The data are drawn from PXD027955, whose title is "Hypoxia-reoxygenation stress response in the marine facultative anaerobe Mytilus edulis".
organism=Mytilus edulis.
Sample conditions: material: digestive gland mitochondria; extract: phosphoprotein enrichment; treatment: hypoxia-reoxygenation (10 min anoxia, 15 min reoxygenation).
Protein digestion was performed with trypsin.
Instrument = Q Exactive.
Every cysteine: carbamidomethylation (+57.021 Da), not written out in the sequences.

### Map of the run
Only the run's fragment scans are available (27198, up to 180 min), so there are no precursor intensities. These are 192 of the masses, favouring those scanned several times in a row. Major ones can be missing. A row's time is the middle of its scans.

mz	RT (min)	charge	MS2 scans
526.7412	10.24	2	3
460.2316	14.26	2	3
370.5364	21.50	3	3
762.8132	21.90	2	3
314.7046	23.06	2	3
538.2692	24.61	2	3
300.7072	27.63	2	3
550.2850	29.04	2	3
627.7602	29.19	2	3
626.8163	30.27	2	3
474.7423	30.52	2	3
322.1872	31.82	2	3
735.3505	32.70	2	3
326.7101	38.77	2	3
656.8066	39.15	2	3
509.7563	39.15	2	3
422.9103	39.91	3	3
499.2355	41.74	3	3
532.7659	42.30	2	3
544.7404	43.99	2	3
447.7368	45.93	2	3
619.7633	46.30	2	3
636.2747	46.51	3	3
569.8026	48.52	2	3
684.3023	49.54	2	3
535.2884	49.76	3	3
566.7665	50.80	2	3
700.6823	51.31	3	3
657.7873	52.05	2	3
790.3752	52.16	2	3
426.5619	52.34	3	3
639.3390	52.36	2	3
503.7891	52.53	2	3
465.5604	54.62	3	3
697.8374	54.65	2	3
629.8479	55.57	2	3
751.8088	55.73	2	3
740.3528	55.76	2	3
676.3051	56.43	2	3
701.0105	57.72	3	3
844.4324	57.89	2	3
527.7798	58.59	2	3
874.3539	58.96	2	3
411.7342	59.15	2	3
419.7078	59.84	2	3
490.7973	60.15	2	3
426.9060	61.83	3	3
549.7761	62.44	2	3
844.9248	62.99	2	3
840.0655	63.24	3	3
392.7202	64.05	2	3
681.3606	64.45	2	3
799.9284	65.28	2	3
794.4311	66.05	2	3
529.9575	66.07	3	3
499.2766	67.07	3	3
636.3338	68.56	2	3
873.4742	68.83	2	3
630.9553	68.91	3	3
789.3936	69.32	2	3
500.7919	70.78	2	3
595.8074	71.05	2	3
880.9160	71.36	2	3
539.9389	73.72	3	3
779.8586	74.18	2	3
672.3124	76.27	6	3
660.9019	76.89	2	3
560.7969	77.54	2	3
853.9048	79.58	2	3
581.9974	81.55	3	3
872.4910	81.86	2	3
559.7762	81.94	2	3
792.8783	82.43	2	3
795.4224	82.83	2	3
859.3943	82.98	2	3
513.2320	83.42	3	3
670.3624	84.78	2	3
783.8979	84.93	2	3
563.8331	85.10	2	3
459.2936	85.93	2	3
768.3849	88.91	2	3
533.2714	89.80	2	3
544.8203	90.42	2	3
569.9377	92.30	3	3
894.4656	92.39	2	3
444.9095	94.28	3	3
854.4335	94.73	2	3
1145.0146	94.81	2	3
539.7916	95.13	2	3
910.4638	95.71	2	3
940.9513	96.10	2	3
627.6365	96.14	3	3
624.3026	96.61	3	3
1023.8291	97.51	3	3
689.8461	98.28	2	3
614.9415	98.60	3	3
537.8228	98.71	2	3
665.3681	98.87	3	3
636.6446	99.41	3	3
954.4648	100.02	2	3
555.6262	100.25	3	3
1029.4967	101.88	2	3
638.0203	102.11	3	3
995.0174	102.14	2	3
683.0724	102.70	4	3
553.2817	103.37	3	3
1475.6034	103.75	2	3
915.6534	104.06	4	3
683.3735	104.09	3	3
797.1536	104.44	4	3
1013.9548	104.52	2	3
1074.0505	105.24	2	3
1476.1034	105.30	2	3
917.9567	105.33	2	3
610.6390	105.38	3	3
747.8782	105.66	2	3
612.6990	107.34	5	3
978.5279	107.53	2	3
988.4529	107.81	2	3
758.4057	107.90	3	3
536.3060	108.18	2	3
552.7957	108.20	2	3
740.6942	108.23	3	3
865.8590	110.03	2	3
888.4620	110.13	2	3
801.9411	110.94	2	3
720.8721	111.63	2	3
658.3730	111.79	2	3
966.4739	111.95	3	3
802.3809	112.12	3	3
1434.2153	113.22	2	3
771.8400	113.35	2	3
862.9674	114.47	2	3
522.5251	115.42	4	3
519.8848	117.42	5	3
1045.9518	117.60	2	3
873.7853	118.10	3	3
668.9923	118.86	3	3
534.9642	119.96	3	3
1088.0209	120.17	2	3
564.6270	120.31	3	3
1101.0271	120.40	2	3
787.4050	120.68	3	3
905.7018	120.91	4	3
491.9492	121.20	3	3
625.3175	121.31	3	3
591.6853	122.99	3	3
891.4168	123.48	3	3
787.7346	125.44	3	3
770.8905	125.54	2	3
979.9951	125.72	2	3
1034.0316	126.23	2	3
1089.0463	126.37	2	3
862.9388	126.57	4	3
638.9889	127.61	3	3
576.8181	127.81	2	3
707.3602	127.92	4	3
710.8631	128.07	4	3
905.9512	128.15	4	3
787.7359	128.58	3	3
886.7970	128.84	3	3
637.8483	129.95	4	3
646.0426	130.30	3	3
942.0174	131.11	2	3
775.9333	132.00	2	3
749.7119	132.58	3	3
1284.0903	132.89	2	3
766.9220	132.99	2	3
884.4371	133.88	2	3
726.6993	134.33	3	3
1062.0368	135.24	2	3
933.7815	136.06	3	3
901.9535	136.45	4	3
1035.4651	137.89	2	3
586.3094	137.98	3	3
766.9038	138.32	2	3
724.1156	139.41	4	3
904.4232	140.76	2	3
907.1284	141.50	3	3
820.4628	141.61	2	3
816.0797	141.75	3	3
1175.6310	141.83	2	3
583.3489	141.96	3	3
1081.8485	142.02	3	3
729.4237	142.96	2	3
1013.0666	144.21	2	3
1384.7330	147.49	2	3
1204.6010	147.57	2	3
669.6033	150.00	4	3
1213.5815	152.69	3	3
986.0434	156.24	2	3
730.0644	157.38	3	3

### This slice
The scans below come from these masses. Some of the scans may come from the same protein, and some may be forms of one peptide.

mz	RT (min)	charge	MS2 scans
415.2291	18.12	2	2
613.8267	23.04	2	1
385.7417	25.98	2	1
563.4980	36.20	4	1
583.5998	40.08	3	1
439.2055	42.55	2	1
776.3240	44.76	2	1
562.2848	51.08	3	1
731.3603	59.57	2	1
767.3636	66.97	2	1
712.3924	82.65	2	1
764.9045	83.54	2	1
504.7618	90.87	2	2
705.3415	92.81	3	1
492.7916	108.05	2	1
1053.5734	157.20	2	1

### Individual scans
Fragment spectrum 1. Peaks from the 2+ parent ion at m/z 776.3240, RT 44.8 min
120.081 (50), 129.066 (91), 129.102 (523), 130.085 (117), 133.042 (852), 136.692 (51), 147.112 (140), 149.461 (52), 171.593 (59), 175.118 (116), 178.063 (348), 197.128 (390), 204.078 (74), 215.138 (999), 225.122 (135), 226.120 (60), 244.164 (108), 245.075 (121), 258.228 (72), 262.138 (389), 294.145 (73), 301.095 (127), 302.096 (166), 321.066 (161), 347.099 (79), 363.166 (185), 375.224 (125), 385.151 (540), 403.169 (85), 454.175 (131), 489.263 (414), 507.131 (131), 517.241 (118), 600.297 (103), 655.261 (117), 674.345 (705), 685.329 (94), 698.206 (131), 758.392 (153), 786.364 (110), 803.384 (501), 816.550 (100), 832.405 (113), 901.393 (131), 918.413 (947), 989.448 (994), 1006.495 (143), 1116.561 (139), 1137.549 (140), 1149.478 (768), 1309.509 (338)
Sequences that fit:
1. EICCADEGQNLDK [very high, 99%]
Protein: TNFSF10 (MEDL_3071, A0A8S3PV99)
Fragment ions: 147.112 [y1], 262.138 [y2], 375.224 [y3], 489.263 [y4], 674.345 [y6], 803.384 [y7], 918.413 [y8], 989.448 [y9], 1149.478 [y10], 1309.509 [y11], 655.261 [y11^2+], 129.102 [y1-H2O], 130.085 [y1-NH3], 600.297 [y5-NH3], 786.364 [y7-NH3], 901.393 [y8-NH3], 225.122 [b2-H2O], 385.151 [b3-H2O], 215.138 [a2], 245.075 [internal-DE], 302.096 [internal-DEG], 321.066 [internal-CC], 347.099 [internal-CAD], 507.131 [internal-CCAD], 133.042 [imm(C(cam))]

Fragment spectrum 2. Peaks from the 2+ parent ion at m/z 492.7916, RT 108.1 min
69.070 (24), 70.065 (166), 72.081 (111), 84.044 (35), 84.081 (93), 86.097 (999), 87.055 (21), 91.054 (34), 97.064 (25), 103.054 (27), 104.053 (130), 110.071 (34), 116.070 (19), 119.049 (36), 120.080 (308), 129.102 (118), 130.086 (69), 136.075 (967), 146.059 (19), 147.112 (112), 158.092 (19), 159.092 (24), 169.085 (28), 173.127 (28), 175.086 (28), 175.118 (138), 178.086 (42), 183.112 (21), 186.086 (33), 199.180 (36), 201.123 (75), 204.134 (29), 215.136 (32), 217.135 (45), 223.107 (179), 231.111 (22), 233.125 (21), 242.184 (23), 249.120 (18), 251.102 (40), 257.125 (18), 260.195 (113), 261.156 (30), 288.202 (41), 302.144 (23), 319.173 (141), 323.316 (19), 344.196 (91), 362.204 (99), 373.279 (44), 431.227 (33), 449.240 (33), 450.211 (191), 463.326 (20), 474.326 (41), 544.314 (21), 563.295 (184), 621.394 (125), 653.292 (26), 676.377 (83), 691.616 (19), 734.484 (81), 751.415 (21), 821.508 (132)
Sequences that fit:
1. YSIFTILK [very high, 99%]
Protein: SLC22A4_5 (MEDL_7902, A0A8S3Q826)
Fragment ions: 147.112 [y1], 260.195 [y2], 373.279 [y3], 474.326 [y4], 621.394 [y5], 734.484 [y6], 821.508 [y7], 251.102 [b2], 129.102 [y1-H2O], 130.086 [y1-NH3], 242.184 [y2-H2O], 223.107 [a2], 173.127 [internal-SI-CO], 183.112 [internal-SI-H2O], 201.123 [internal-SI], 215.136 [internal-TI], 231.111 [internal-FT-H2O], 249.120 [internal-FT], 261.156 [internal-IF], 344.196 [internal-IFT-H2O], 362.204 [internal-IFT], 449.240 [internal-SIFT], 84.081 [imm(K-NH3)], 86.097 [imm(L/I)], 120.080 [imm(F)], 136.075 [imm(Y)]

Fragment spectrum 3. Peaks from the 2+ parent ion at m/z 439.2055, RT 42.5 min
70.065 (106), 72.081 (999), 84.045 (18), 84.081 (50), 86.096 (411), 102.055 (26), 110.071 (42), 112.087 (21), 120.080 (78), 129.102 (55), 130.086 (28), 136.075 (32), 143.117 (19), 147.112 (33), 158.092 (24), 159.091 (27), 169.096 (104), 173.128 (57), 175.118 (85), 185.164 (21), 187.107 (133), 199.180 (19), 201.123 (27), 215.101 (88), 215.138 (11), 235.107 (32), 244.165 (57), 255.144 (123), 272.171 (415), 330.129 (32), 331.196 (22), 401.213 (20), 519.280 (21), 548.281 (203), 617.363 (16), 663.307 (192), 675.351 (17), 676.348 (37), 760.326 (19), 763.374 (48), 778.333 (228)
Sequences that fit:
1. VDDFEPR [very high, 99%]
Protein: TNFSF10 (MEDL_3071, A0A8S3PV99)
Fragment ions: 175.118 [y1], 272.171 [y2], 401.213 [y3], 548.281 [y4], 663.307 [y5], 778.333 [y6], 215.101 [b2], 330.129 [b3], 158.092 [y1-NH3], 255.144 [y2-NH3], 760.326 [y6-H2O], 187.107 [a2], 70.065 [imm(P)], 72.081 [imm(V)], 84.045 [imm(E-H2O)], 102.055 [imm(E)], 112.087 [imm(R-NH3)], 120.080 [imm(F)]

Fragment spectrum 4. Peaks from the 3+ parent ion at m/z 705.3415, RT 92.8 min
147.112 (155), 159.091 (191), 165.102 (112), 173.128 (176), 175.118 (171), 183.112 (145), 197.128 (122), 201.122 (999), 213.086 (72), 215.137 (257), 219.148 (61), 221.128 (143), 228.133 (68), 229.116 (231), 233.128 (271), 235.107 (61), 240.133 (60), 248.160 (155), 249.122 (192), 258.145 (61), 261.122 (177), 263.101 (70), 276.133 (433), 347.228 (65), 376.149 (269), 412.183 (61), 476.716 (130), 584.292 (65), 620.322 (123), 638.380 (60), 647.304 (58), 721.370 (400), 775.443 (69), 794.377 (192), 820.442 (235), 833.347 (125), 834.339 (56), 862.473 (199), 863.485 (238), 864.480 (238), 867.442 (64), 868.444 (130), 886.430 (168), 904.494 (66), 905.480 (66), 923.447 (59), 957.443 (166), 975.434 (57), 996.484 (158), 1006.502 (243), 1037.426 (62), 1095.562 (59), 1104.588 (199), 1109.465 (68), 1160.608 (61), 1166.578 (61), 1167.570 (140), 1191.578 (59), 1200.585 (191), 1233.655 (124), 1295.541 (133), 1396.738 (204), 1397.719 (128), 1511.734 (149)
Sequences that fit:
1. DLNPYDYESIEHYSLKK [very high, 99%]
Protein: Metalloendopeptidase (MEDL_18054, A0A8S3R2X0)
Fragment ions: 147.112 [y1], 638.380 [y5], 775.443 [y6], 904.494 [y7], 1104.588 [y9], 1233.655 [y10], 1396.738 [y11], 1511.734 [y12], 886.430 [y14^2+], 229.116 [b2], 975.434 [b16-H2O^2+], 201.122 [a2], 376.149 [internal-PYD]

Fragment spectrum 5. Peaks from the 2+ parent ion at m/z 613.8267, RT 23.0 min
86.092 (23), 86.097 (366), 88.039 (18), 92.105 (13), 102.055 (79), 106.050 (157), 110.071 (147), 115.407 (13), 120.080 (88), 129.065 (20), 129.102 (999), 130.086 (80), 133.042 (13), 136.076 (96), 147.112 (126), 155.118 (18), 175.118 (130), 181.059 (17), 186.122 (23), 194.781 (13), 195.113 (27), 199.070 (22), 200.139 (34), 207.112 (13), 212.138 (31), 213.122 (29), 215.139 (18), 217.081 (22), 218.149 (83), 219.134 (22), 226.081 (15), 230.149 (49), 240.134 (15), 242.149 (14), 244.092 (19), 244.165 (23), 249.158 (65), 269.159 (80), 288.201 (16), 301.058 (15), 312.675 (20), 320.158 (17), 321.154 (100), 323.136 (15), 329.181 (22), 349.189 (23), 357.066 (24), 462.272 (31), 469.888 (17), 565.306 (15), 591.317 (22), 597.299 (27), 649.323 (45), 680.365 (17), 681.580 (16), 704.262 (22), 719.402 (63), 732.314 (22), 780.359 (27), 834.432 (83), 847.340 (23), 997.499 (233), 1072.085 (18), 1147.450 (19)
Sequences that fit:
1. TKYDKELMAK [very high, 99%]
Protein: Paramyosin (MEDL_24660, A0A8S3RM96)
Fragment ions: 147.112 [y1], 218.149 [y2], 349.189 [y3], 462.272 [y4], 591.317 [y5], 719.402 [y6], 834.432 [y7], 997.499 [y8], 230.149 [b2], 129.102 [y1-H2O], 130.086 [y1-NH3], 200.139 [y2-H2O], 212.138 [b2-H2O], 213.122 [b2-NH3], 86.097 [imm(L/I)], 88.039 [imm(D)], 102.055 [imm(E)], 136.076 [imm(Y)]

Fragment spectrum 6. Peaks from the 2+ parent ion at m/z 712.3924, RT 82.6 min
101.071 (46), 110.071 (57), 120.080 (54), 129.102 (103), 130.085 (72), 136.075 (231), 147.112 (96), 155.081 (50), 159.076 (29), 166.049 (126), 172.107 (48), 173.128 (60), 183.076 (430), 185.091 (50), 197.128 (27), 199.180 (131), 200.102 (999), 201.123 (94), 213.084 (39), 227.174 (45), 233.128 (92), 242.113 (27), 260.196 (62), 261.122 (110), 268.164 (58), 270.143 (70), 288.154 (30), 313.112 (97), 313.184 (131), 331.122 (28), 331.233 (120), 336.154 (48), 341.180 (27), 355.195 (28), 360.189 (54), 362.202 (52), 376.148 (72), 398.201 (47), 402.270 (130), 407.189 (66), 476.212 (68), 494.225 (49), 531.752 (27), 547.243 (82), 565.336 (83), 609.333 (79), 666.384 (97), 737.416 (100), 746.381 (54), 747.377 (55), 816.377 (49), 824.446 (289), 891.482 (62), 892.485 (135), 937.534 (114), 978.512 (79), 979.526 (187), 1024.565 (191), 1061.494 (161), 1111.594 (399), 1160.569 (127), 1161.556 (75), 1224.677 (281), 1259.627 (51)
Sequences that fit:
1. AQLSSLSATYAALK [very high, 99%]
Protein: Paramyosin (MEDL_24660, A0A8S3RM96)
Fragment ions: 147.112 [y1], 260.196 [y2], 331.233 [y3], 402.270 [y4], 565.336 [y5], 666.384 [y6], 737.416 [y7], 824.446 [y8], 937.534 [y9], 1024.565 [y10], 1111.594 [y11], 1224.677 [y12], 200.102 [b2], 313.184 [b3], 129.102 [y1-H2O], 130.085 [y1-NH3], 183.076 [b2-NH3], 172.107 [a2], 159.076 [internal-SA], 173.128 [internal-LS-CO], 201.123 [internal-LS], 270.143 [internal-LSS-H2O], 288.154 [internal-LSS], 336.154 [internal-ATY], 407.189 [internal-ATYA], 101.071 [imm(Q)], 136.075 [imm(Y)]

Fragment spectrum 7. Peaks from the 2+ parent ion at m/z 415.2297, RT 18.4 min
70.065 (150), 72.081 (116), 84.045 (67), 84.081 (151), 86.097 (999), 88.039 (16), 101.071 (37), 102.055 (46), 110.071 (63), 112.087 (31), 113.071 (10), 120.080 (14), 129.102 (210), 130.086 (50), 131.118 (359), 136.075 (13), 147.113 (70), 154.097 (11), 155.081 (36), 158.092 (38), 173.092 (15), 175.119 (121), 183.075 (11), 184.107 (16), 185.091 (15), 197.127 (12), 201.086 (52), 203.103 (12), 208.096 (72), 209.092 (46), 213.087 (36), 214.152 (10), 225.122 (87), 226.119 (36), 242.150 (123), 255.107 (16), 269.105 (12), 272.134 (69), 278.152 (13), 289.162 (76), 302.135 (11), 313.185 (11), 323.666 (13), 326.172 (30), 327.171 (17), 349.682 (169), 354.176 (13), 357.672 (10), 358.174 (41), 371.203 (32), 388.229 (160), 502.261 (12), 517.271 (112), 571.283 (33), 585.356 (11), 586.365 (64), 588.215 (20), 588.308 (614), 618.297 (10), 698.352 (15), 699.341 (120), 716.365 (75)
Sequences that fit:
1. LQAEVNR [very high, 99%]
Protein: Paramyosin (MEDL_24660, A0A8S3RM96)
Fragment ions: 175.119 [y1], 289.162 [y2], 388.229 [y3], 517.271 [y4], 588.308 [y5], 716.365 [y6], 242.150 [b2], 313.185 [b3], 158.092 [y1-NH3], 272.134 [y2-NH3], 371.203 [y3-NH3], 571.283 [y5-NH3], 698.352 [y6-H2O], 699.341 [y6-NH3], 349.682 [y6-H2O^2+], 225.122 [b2-NH3], 214.152 [a2], 173.092 [internal-AE-CO], 183.075 [internal-AE-H2O], 201.086 [internal-AE], 72.081 [imm(V)], 84.045 [imm(E-H2O)], 86.097 [imm(L/I)], 101.071 [imm(Q)], 102.055 [imm(E)], 112.087 [imm(R-NH3)]

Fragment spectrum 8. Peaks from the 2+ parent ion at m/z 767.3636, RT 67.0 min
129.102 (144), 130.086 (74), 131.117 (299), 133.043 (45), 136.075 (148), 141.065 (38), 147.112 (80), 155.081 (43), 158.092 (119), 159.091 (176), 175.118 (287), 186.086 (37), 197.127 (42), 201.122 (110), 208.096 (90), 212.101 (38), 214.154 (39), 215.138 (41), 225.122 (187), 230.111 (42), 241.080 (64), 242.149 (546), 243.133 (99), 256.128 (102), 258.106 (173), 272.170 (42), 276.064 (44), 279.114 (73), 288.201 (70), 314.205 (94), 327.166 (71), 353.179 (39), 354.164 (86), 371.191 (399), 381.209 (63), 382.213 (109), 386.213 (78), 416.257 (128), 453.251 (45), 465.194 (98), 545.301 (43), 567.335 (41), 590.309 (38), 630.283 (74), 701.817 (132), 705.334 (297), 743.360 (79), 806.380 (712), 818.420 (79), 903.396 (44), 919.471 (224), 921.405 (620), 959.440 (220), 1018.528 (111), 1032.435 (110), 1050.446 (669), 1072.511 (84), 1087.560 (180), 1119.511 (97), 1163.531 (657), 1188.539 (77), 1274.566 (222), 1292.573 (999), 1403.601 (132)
Sequences that fit:
1. IQELEDTCEQLR [very high, 99%]
Protein: Paramyosin (MEDL_24660, A0A8S3RM96)
Fragment ions: 175.118 [y1], 288.201 [y2], 416.257 [y3], 545.301 [y4], 705.334 [y5], 806.380 [y6], 921.405 [y7], 1050.446 [y8], 1163.531 [y9], 1292.573 [y10], 242.149 [b2], 371.191 [b3], 158.092 [y1-NH3], 903.396 [y7-H2O], 1032.435 [y8-H2O], 1274.566 [y10-H2O], 1403.601 [y11-NH3], 701.817 [y11-H2O^2+], 225.122 [b2-NH3], 353.179 [b3-H2O], 354.164 [b3-NH3], 214.154 [a2], 215.138 [internal-EL-CO], 230.111 [internal-QE-CO], 243.133 [internal-EL], 258.106 [internal-QE], 133.043 [imm(C(cam))]

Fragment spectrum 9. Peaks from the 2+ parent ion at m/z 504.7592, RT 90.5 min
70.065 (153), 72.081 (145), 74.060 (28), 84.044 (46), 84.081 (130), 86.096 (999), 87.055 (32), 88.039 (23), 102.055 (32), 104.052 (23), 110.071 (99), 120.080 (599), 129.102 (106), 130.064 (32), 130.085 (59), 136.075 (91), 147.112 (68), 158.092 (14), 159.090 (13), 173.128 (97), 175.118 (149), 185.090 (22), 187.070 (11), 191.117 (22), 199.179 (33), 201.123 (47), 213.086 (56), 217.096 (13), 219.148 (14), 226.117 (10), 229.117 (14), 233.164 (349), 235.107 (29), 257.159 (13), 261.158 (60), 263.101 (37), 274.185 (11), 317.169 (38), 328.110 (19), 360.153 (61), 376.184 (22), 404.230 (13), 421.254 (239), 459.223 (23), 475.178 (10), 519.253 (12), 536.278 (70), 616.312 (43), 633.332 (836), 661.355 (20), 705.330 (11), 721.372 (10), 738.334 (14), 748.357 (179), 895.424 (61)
Sequences that fit:
1. LFDPDFVR [very high, 99%]
Protein: CYP49A (MEDL_9926, A0A8S3QHD5)
Fragment ions: 175.118 [y1], 274.185 [y2], 421.254 [y3], 536.278 [y4], 633.332 [y5], 317.169 [y5^2+], 748.357 [y6], 895.424 [y7], 261.158 [b2], 376.184 [b3], 158.092 [y1-NH3], 257.159 [y2-NH3], 404.230 [y3-NH3], 519.253 [y4-NH3], 233.164 [a2], 185.090 [internal-DP-CO], 213.086 [internal-DP], 235.107 [internal-FD-CO], 263.101 [internal-FD], 328.110 [internal-DPD], 360.153 [internal-FDP], 459.223 [internal-PDFV], 475.178 [internal-FDPD], 70.065 [imm(P)], 72.081 [imm(V)], 86.096 [imm(L/I)], 88.039 [imm(D)], 120.080 [imm(F)]

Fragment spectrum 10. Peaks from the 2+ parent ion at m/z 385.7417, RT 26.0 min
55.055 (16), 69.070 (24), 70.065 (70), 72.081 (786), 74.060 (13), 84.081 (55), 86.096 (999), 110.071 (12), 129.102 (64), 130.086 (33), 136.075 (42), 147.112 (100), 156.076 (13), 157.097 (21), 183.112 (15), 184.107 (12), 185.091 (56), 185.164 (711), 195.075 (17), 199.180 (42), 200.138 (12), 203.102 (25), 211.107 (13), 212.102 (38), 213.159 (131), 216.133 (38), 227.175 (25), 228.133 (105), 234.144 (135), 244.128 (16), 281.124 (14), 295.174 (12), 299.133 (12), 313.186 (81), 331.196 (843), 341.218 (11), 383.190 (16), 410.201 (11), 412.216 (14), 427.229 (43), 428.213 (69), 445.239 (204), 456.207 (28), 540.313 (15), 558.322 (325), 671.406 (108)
Sequences that fit:
1. VIINPSK [very high, 99%]
Protein: TNFSF10 (MEDL_3071, A0A8S3PV99)
Fragment ions: 147.112 [y1], 234.144 [y2], 331.196 [y3], 445.239 [y4], 558.322 [y5], 671.406 [y6], 213.159 [b2], 129.102 [y1-H2O], 130.086 [y1-NH3], 216.133 [y2-H2O], 313.186 [y3-H2O], 427.229 [y4-H2O], 428.213 [y4-NH3], 540.313 [y5-H2O], 185.164 [a2], 157.097 [internal-PS-CO], 184.107 [internal-NP-CO], 185.091 [internal-PS], 199.180 [internal-II-CO], 200.138 [internal-IN-CO], 212.102 [internal-NP], 227.175 [internal-II], 228.133 [internal-IN], 281.124 [internal-NPS-H2O], 299.133 [internal-NPS], 341.218 [internal-IIN], 412.216 [internal-INPS], 70.065 [imm(P)], 72.081 [imm(V)], 84.081 [imm(K-NH3)], 86.096 [imm(L/I)]

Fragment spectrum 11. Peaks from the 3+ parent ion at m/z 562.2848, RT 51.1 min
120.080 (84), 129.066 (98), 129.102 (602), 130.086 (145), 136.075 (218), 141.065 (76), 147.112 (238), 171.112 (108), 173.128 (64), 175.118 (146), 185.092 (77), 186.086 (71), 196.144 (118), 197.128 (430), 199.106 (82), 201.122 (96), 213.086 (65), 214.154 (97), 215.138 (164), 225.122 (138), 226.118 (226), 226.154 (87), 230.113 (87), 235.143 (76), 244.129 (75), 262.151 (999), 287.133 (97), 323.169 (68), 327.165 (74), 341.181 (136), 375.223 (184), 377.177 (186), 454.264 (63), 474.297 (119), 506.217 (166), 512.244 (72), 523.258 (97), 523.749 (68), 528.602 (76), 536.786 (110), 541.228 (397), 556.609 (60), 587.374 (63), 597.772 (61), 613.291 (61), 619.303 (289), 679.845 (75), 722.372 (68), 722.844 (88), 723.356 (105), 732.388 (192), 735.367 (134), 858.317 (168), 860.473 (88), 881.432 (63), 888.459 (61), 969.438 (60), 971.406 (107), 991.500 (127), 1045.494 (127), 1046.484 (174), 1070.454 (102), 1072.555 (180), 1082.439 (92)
Sequences that fit:
1. TPQTGQPDKLLEN(deam)SR [very high, 99%]
Protein: TNFSF10 (MEDL_3071, A0A8S3PV99)
Fragment ions: 175.118 [y1], 262.151 [y2], 377.177 [y3], 506.217 [y4], 619.303 [y5], 732.388 [y6], 860.473 [y7], 1072.555 [y9], 536.786 [y9^2+], 679.845 [y12^2+], 528.602 [y14^3+], 199.106 [b2], 327.165 [b3], 613.291 [b6], 735.367 [y13-NH3^2+], 171.112 [a2], 556.609 [precursor-NH3^3+], 287.133 [internal-QTG], 341.181 [internal-PDK], 454.264 [internal-PDKL], 512.244 [internal-PQTGQ]

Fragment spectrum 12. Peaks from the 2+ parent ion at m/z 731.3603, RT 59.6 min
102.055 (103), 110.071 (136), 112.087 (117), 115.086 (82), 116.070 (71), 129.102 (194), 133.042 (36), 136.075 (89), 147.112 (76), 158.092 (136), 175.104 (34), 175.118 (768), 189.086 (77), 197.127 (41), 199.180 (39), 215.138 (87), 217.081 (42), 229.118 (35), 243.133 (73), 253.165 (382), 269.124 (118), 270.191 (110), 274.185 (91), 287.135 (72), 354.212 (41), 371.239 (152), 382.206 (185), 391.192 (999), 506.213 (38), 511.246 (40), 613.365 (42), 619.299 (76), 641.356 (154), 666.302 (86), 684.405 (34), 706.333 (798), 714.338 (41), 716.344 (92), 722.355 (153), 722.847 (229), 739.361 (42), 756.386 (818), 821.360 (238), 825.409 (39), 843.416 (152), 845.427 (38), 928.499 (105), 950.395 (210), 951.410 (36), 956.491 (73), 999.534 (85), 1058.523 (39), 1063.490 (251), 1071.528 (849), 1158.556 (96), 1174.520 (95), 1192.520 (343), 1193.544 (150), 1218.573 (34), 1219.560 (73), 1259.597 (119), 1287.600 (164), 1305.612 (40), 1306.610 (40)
Sequences that fit:
1. IRELEDSLDSER [very high, 99%]
Protein: Paramyosin (MEDL_24660, A0A8S3RM96)
Fragment ions: 175.118 [y1], 391.192 [y3], 506.213 [y4], 619.299 [y5], 706.333 [y6], 821.360 [y7], 950.395 [y8], 1063.490 [y9], 1192.520 [y10], 270.191 [b2], 641.356 [b5], 756.386 [b6], 843.416 [b7], 956.491 [b8], 1071.528 [b9], 1158.556 [b10], 1287.600 [b11], 158.092 [y1-NH3], 287.135 [y2-NH3], 1174.520 [y10-H2O], 666.302 [y11-NH3^2+], 253.165 [b2-NH3], 382.206 [b3-NH3], 739.361 [b6-NH3], 825.409 [b7-H2O], 371.239 [a3], 613.365 [a5], 928.499 [a8], 1259.597 [a11], 722.355 [precursor-H2O^2+], 722.847 [precursor-NH3^2+], 189.086 [internal-SE-CO], 215.138 [internal-EL-CO], 217.081 [internal-SE], 229.118 [internal-LD], 243.133 [internal-EL], 102.055 [imm(E)], 112.087 [imm(R-NH3)]

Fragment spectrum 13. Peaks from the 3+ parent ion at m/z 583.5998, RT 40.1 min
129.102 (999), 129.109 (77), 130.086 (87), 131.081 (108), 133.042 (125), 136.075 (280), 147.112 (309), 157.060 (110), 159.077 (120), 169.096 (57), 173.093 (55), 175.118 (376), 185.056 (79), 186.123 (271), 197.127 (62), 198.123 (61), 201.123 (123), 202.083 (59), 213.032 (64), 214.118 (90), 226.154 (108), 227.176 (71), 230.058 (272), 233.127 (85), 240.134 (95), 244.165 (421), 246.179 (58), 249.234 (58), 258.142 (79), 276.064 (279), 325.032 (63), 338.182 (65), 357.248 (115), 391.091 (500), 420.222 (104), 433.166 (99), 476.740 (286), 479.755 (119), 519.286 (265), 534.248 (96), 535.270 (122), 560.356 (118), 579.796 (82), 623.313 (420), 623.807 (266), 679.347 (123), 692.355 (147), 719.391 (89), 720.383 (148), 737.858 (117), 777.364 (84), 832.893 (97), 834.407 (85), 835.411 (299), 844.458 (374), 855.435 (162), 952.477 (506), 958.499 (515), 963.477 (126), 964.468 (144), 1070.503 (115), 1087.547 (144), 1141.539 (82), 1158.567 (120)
Sequences that fit:
1. CDDLSAENGQLRNEK [very high, 99%]
Protein: Paramyosin (MEDL_24660, A0A8S3RM96)
Fragment ions: 147.112 [y1], 844.458 [y7], 958.499 [y8], 479.755 [y8^2+], 1087.547 [y9], 1158.567 [y10], 579.796 [y10^2+], 623.313 [y11^2+], 276.064 [b2], 391.091 [b3], 129.102 [y1-H2O], 130.086 [y1-NH3], 258.142 [y2-H2O], 535.270 [y9-H2O^2+], 1141.539 [y10-NH3], 133.042 [a1]

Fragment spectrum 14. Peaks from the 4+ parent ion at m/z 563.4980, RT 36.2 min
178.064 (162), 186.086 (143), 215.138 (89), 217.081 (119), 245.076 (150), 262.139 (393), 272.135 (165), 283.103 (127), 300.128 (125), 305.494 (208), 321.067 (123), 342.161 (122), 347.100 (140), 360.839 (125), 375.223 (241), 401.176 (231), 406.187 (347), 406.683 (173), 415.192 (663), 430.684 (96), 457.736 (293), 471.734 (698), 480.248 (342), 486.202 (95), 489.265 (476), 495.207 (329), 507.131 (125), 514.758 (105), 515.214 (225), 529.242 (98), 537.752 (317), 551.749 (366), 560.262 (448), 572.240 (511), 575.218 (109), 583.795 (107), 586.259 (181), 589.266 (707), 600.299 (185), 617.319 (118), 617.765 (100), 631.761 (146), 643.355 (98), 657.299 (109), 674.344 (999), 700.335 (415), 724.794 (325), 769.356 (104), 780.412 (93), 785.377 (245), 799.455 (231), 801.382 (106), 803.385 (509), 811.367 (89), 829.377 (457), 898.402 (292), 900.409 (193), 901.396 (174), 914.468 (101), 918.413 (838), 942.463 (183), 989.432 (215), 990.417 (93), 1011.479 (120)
Relative to scan 1, the neutral mass is about 699.33 Da heavier. Shared peaks include scan 1's y2, y3, y4, y6, y7 and y8.
Sequences that fit:
1. RDENGKEICCADEGQNLDK [very high, 99%]
Protein: a variant or close relative of TNFSF10 (MEDL_3071, A0A8S3PV99)
Fragment ions: 262.139 [y2], 375.223 [y3], 489.265 [y4], 617.319 [y5], 674.344 [y6], 803.385 [y7], 918.413 [y8], 990.417 [y17^2+], 272.135 [b2], 401.176 [b3], 515.214 [b4], 572.240 [b5], 700.335 [b6], 829.377 [b7], 415.192 [b7^2+], 942.463 [b8], 471.734 [b8^2+], 551.749 [b9^2+], 631.761 [b10^2+], 724.794 [b12^2+], 600.299 [y5-NH3], 785.377 [y7-H2O], 900.409 [y8-H2O], 342.161 [b6-NH3^2+], 811.367 [b7-H2O], 406.187 [b7-H2O^2+], 406.683 [b7-NH3^2+], 801.382 [a7], 914.468 [a8], 186.086 [internal-GQ], 217.081 [internal-DE-CO], 245.076 [internal-DE], 300.128 [internal-GQN], 321.067 [internal-CC], 347.100 [internal-CAD], 507.131 [internal-CCAD]

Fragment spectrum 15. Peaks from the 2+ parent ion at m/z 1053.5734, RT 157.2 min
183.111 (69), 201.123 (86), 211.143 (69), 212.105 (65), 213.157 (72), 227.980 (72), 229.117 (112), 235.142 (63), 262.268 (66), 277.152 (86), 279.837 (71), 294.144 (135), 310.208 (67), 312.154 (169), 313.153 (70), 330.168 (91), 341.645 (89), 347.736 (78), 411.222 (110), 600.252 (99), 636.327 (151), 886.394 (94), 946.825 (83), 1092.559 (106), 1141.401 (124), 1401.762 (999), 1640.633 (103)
Sequences that fit:
1. EVTVYLPLVEEVVNDFIK [high, 90%]
Protein: CYP49A (MEDL_9926, A0A8S3QHD5)
Fragment ions: 636.327 [y5], 1092.559 [y9], 1401.762 [y12], 229.117 [b2], 330.168 [b3], 312.154 [b3-H2O], 411.222 [b4-H2O], 201.123 [a2], 211.143 [internal-LP], 277.152 [internal-YL]

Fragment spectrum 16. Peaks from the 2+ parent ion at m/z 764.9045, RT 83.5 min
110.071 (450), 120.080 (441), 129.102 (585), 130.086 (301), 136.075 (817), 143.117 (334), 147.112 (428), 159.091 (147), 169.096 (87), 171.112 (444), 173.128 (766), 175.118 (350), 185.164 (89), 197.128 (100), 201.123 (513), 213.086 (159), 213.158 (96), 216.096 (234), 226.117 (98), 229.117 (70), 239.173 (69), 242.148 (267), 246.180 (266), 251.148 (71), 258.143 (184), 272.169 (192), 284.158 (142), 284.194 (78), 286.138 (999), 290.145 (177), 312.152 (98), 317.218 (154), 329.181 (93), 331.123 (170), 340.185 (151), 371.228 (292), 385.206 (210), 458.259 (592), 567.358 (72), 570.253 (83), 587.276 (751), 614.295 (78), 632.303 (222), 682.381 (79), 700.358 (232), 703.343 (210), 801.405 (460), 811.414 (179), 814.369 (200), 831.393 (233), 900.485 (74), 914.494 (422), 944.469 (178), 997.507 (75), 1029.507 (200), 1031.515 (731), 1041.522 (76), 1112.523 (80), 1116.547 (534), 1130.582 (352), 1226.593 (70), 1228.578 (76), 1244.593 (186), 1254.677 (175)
Sequences that fit:
1. AVLQSDITLPAEDR with an M+1 precursor [very high, 99%]
Protein: Metalloendopeptidase (MEDL_18054, A0A8S3R2X0)
Fragment ions: 175.118 [y1], 290.145 [y2], 587.276 [y5], 700.358 [y6], 801.405 [y7], 914.494 [y8], 1029.507 [y9], 1116.547 [y10], 1244.593 [y11], 171.112 [b2], 284.194 [b3], 570.253 [y5-NH3], 1226.593 [y11-H2O], 614.295 [y11-NH3^2+], 811.414 [b8-NH3], 143.117 [a2], 329.181 [internal-LQS], 331.123 [internal-QSD]

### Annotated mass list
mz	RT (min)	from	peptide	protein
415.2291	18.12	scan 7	LQAEVNR	Paramyosin (A0A8S3RM96)
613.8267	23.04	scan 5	TKYDKELMAK	Paramyosin (A0A8S3RM96)
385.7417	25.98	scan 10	VIINPSK	TNFSF10 (A0A8S3PV99)
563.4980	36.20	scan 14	RDENGKEICCADEGQNLDK	a variant or close relative of TNFSF10 (A0A8S3PV99)
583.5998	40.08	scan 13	CDDLSAENGQLRNEK	Paramyosin (A0A8S3RM96)
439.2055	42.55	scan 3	VDDFEPR	TNFSF10 (A0A8S3PV99)
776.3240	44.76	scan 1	EICCADEGQNLDK	TNFSF10 (A0A8S3PV99)
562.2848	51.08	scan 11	TPQTGQPDKLLEN(deam)SR	TNFSF10 (A0A8S3PV99)
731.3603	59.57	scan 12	IRELEDSLDSER	Paramyosin (A0A8S3RM96)
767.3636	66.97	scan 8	IQELEDTCEQLR	Paramyosin (A0A8S3RM96)
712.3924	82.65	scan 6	AQLSSLSATYAALK	Paramyosin (A0A8S3RM96)
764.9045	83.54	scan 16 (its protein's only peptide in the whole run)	AVLQSDITLPAEDR with an M+1 precursor	Metalloendopeptidase (A0A8S3R2X0) (rests on one peptide)
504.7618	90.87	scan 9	LFDPDFVR	CYP49A (A0A8S3QHD5)
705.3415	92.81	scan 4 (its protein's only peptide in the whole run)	DLNPYDYESIEHYSLKK	Metalloendopeptidase (A0A8S3R2X0) (rests on one peptide)
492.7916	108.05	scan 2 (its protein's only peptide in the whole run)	YSIFTILK	SLC22A4_5 (A0A8S3Q826) (rests on one peptide)
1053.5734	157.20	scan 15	EVTVYLPLVEEVVNDFIK	CYP49A (A0A8S3QHD5)

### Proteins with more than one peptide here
- Scans 1, 3, 10, 11 and 14: 5 peptides of TNFSF10 (MEDL_3071, A0A8S3PV99) or of its close relatives.
- Scans 4 and 16: 2 peptides of Metalloendopeptidase (MEDL_18054, A0A8S3R2X0). These scans cover residues 83-99 and 400-413 of its 912 residues.
- Scans 5, 6, 7, 8, 12 and 13: 6 peptides of Paramyosin (MEDL_24660, A0A8S3RM96). These scans cover residues 41-52, 285-308, 323-334, 386-400 and 685-691 of its 869 residues.
- Scans 9 and 15: 2 peptides of CYP49A (MEDL_9926, A0A8S3QHD5). These scans cover residues 110-117 and 173-190 of its 524 residues.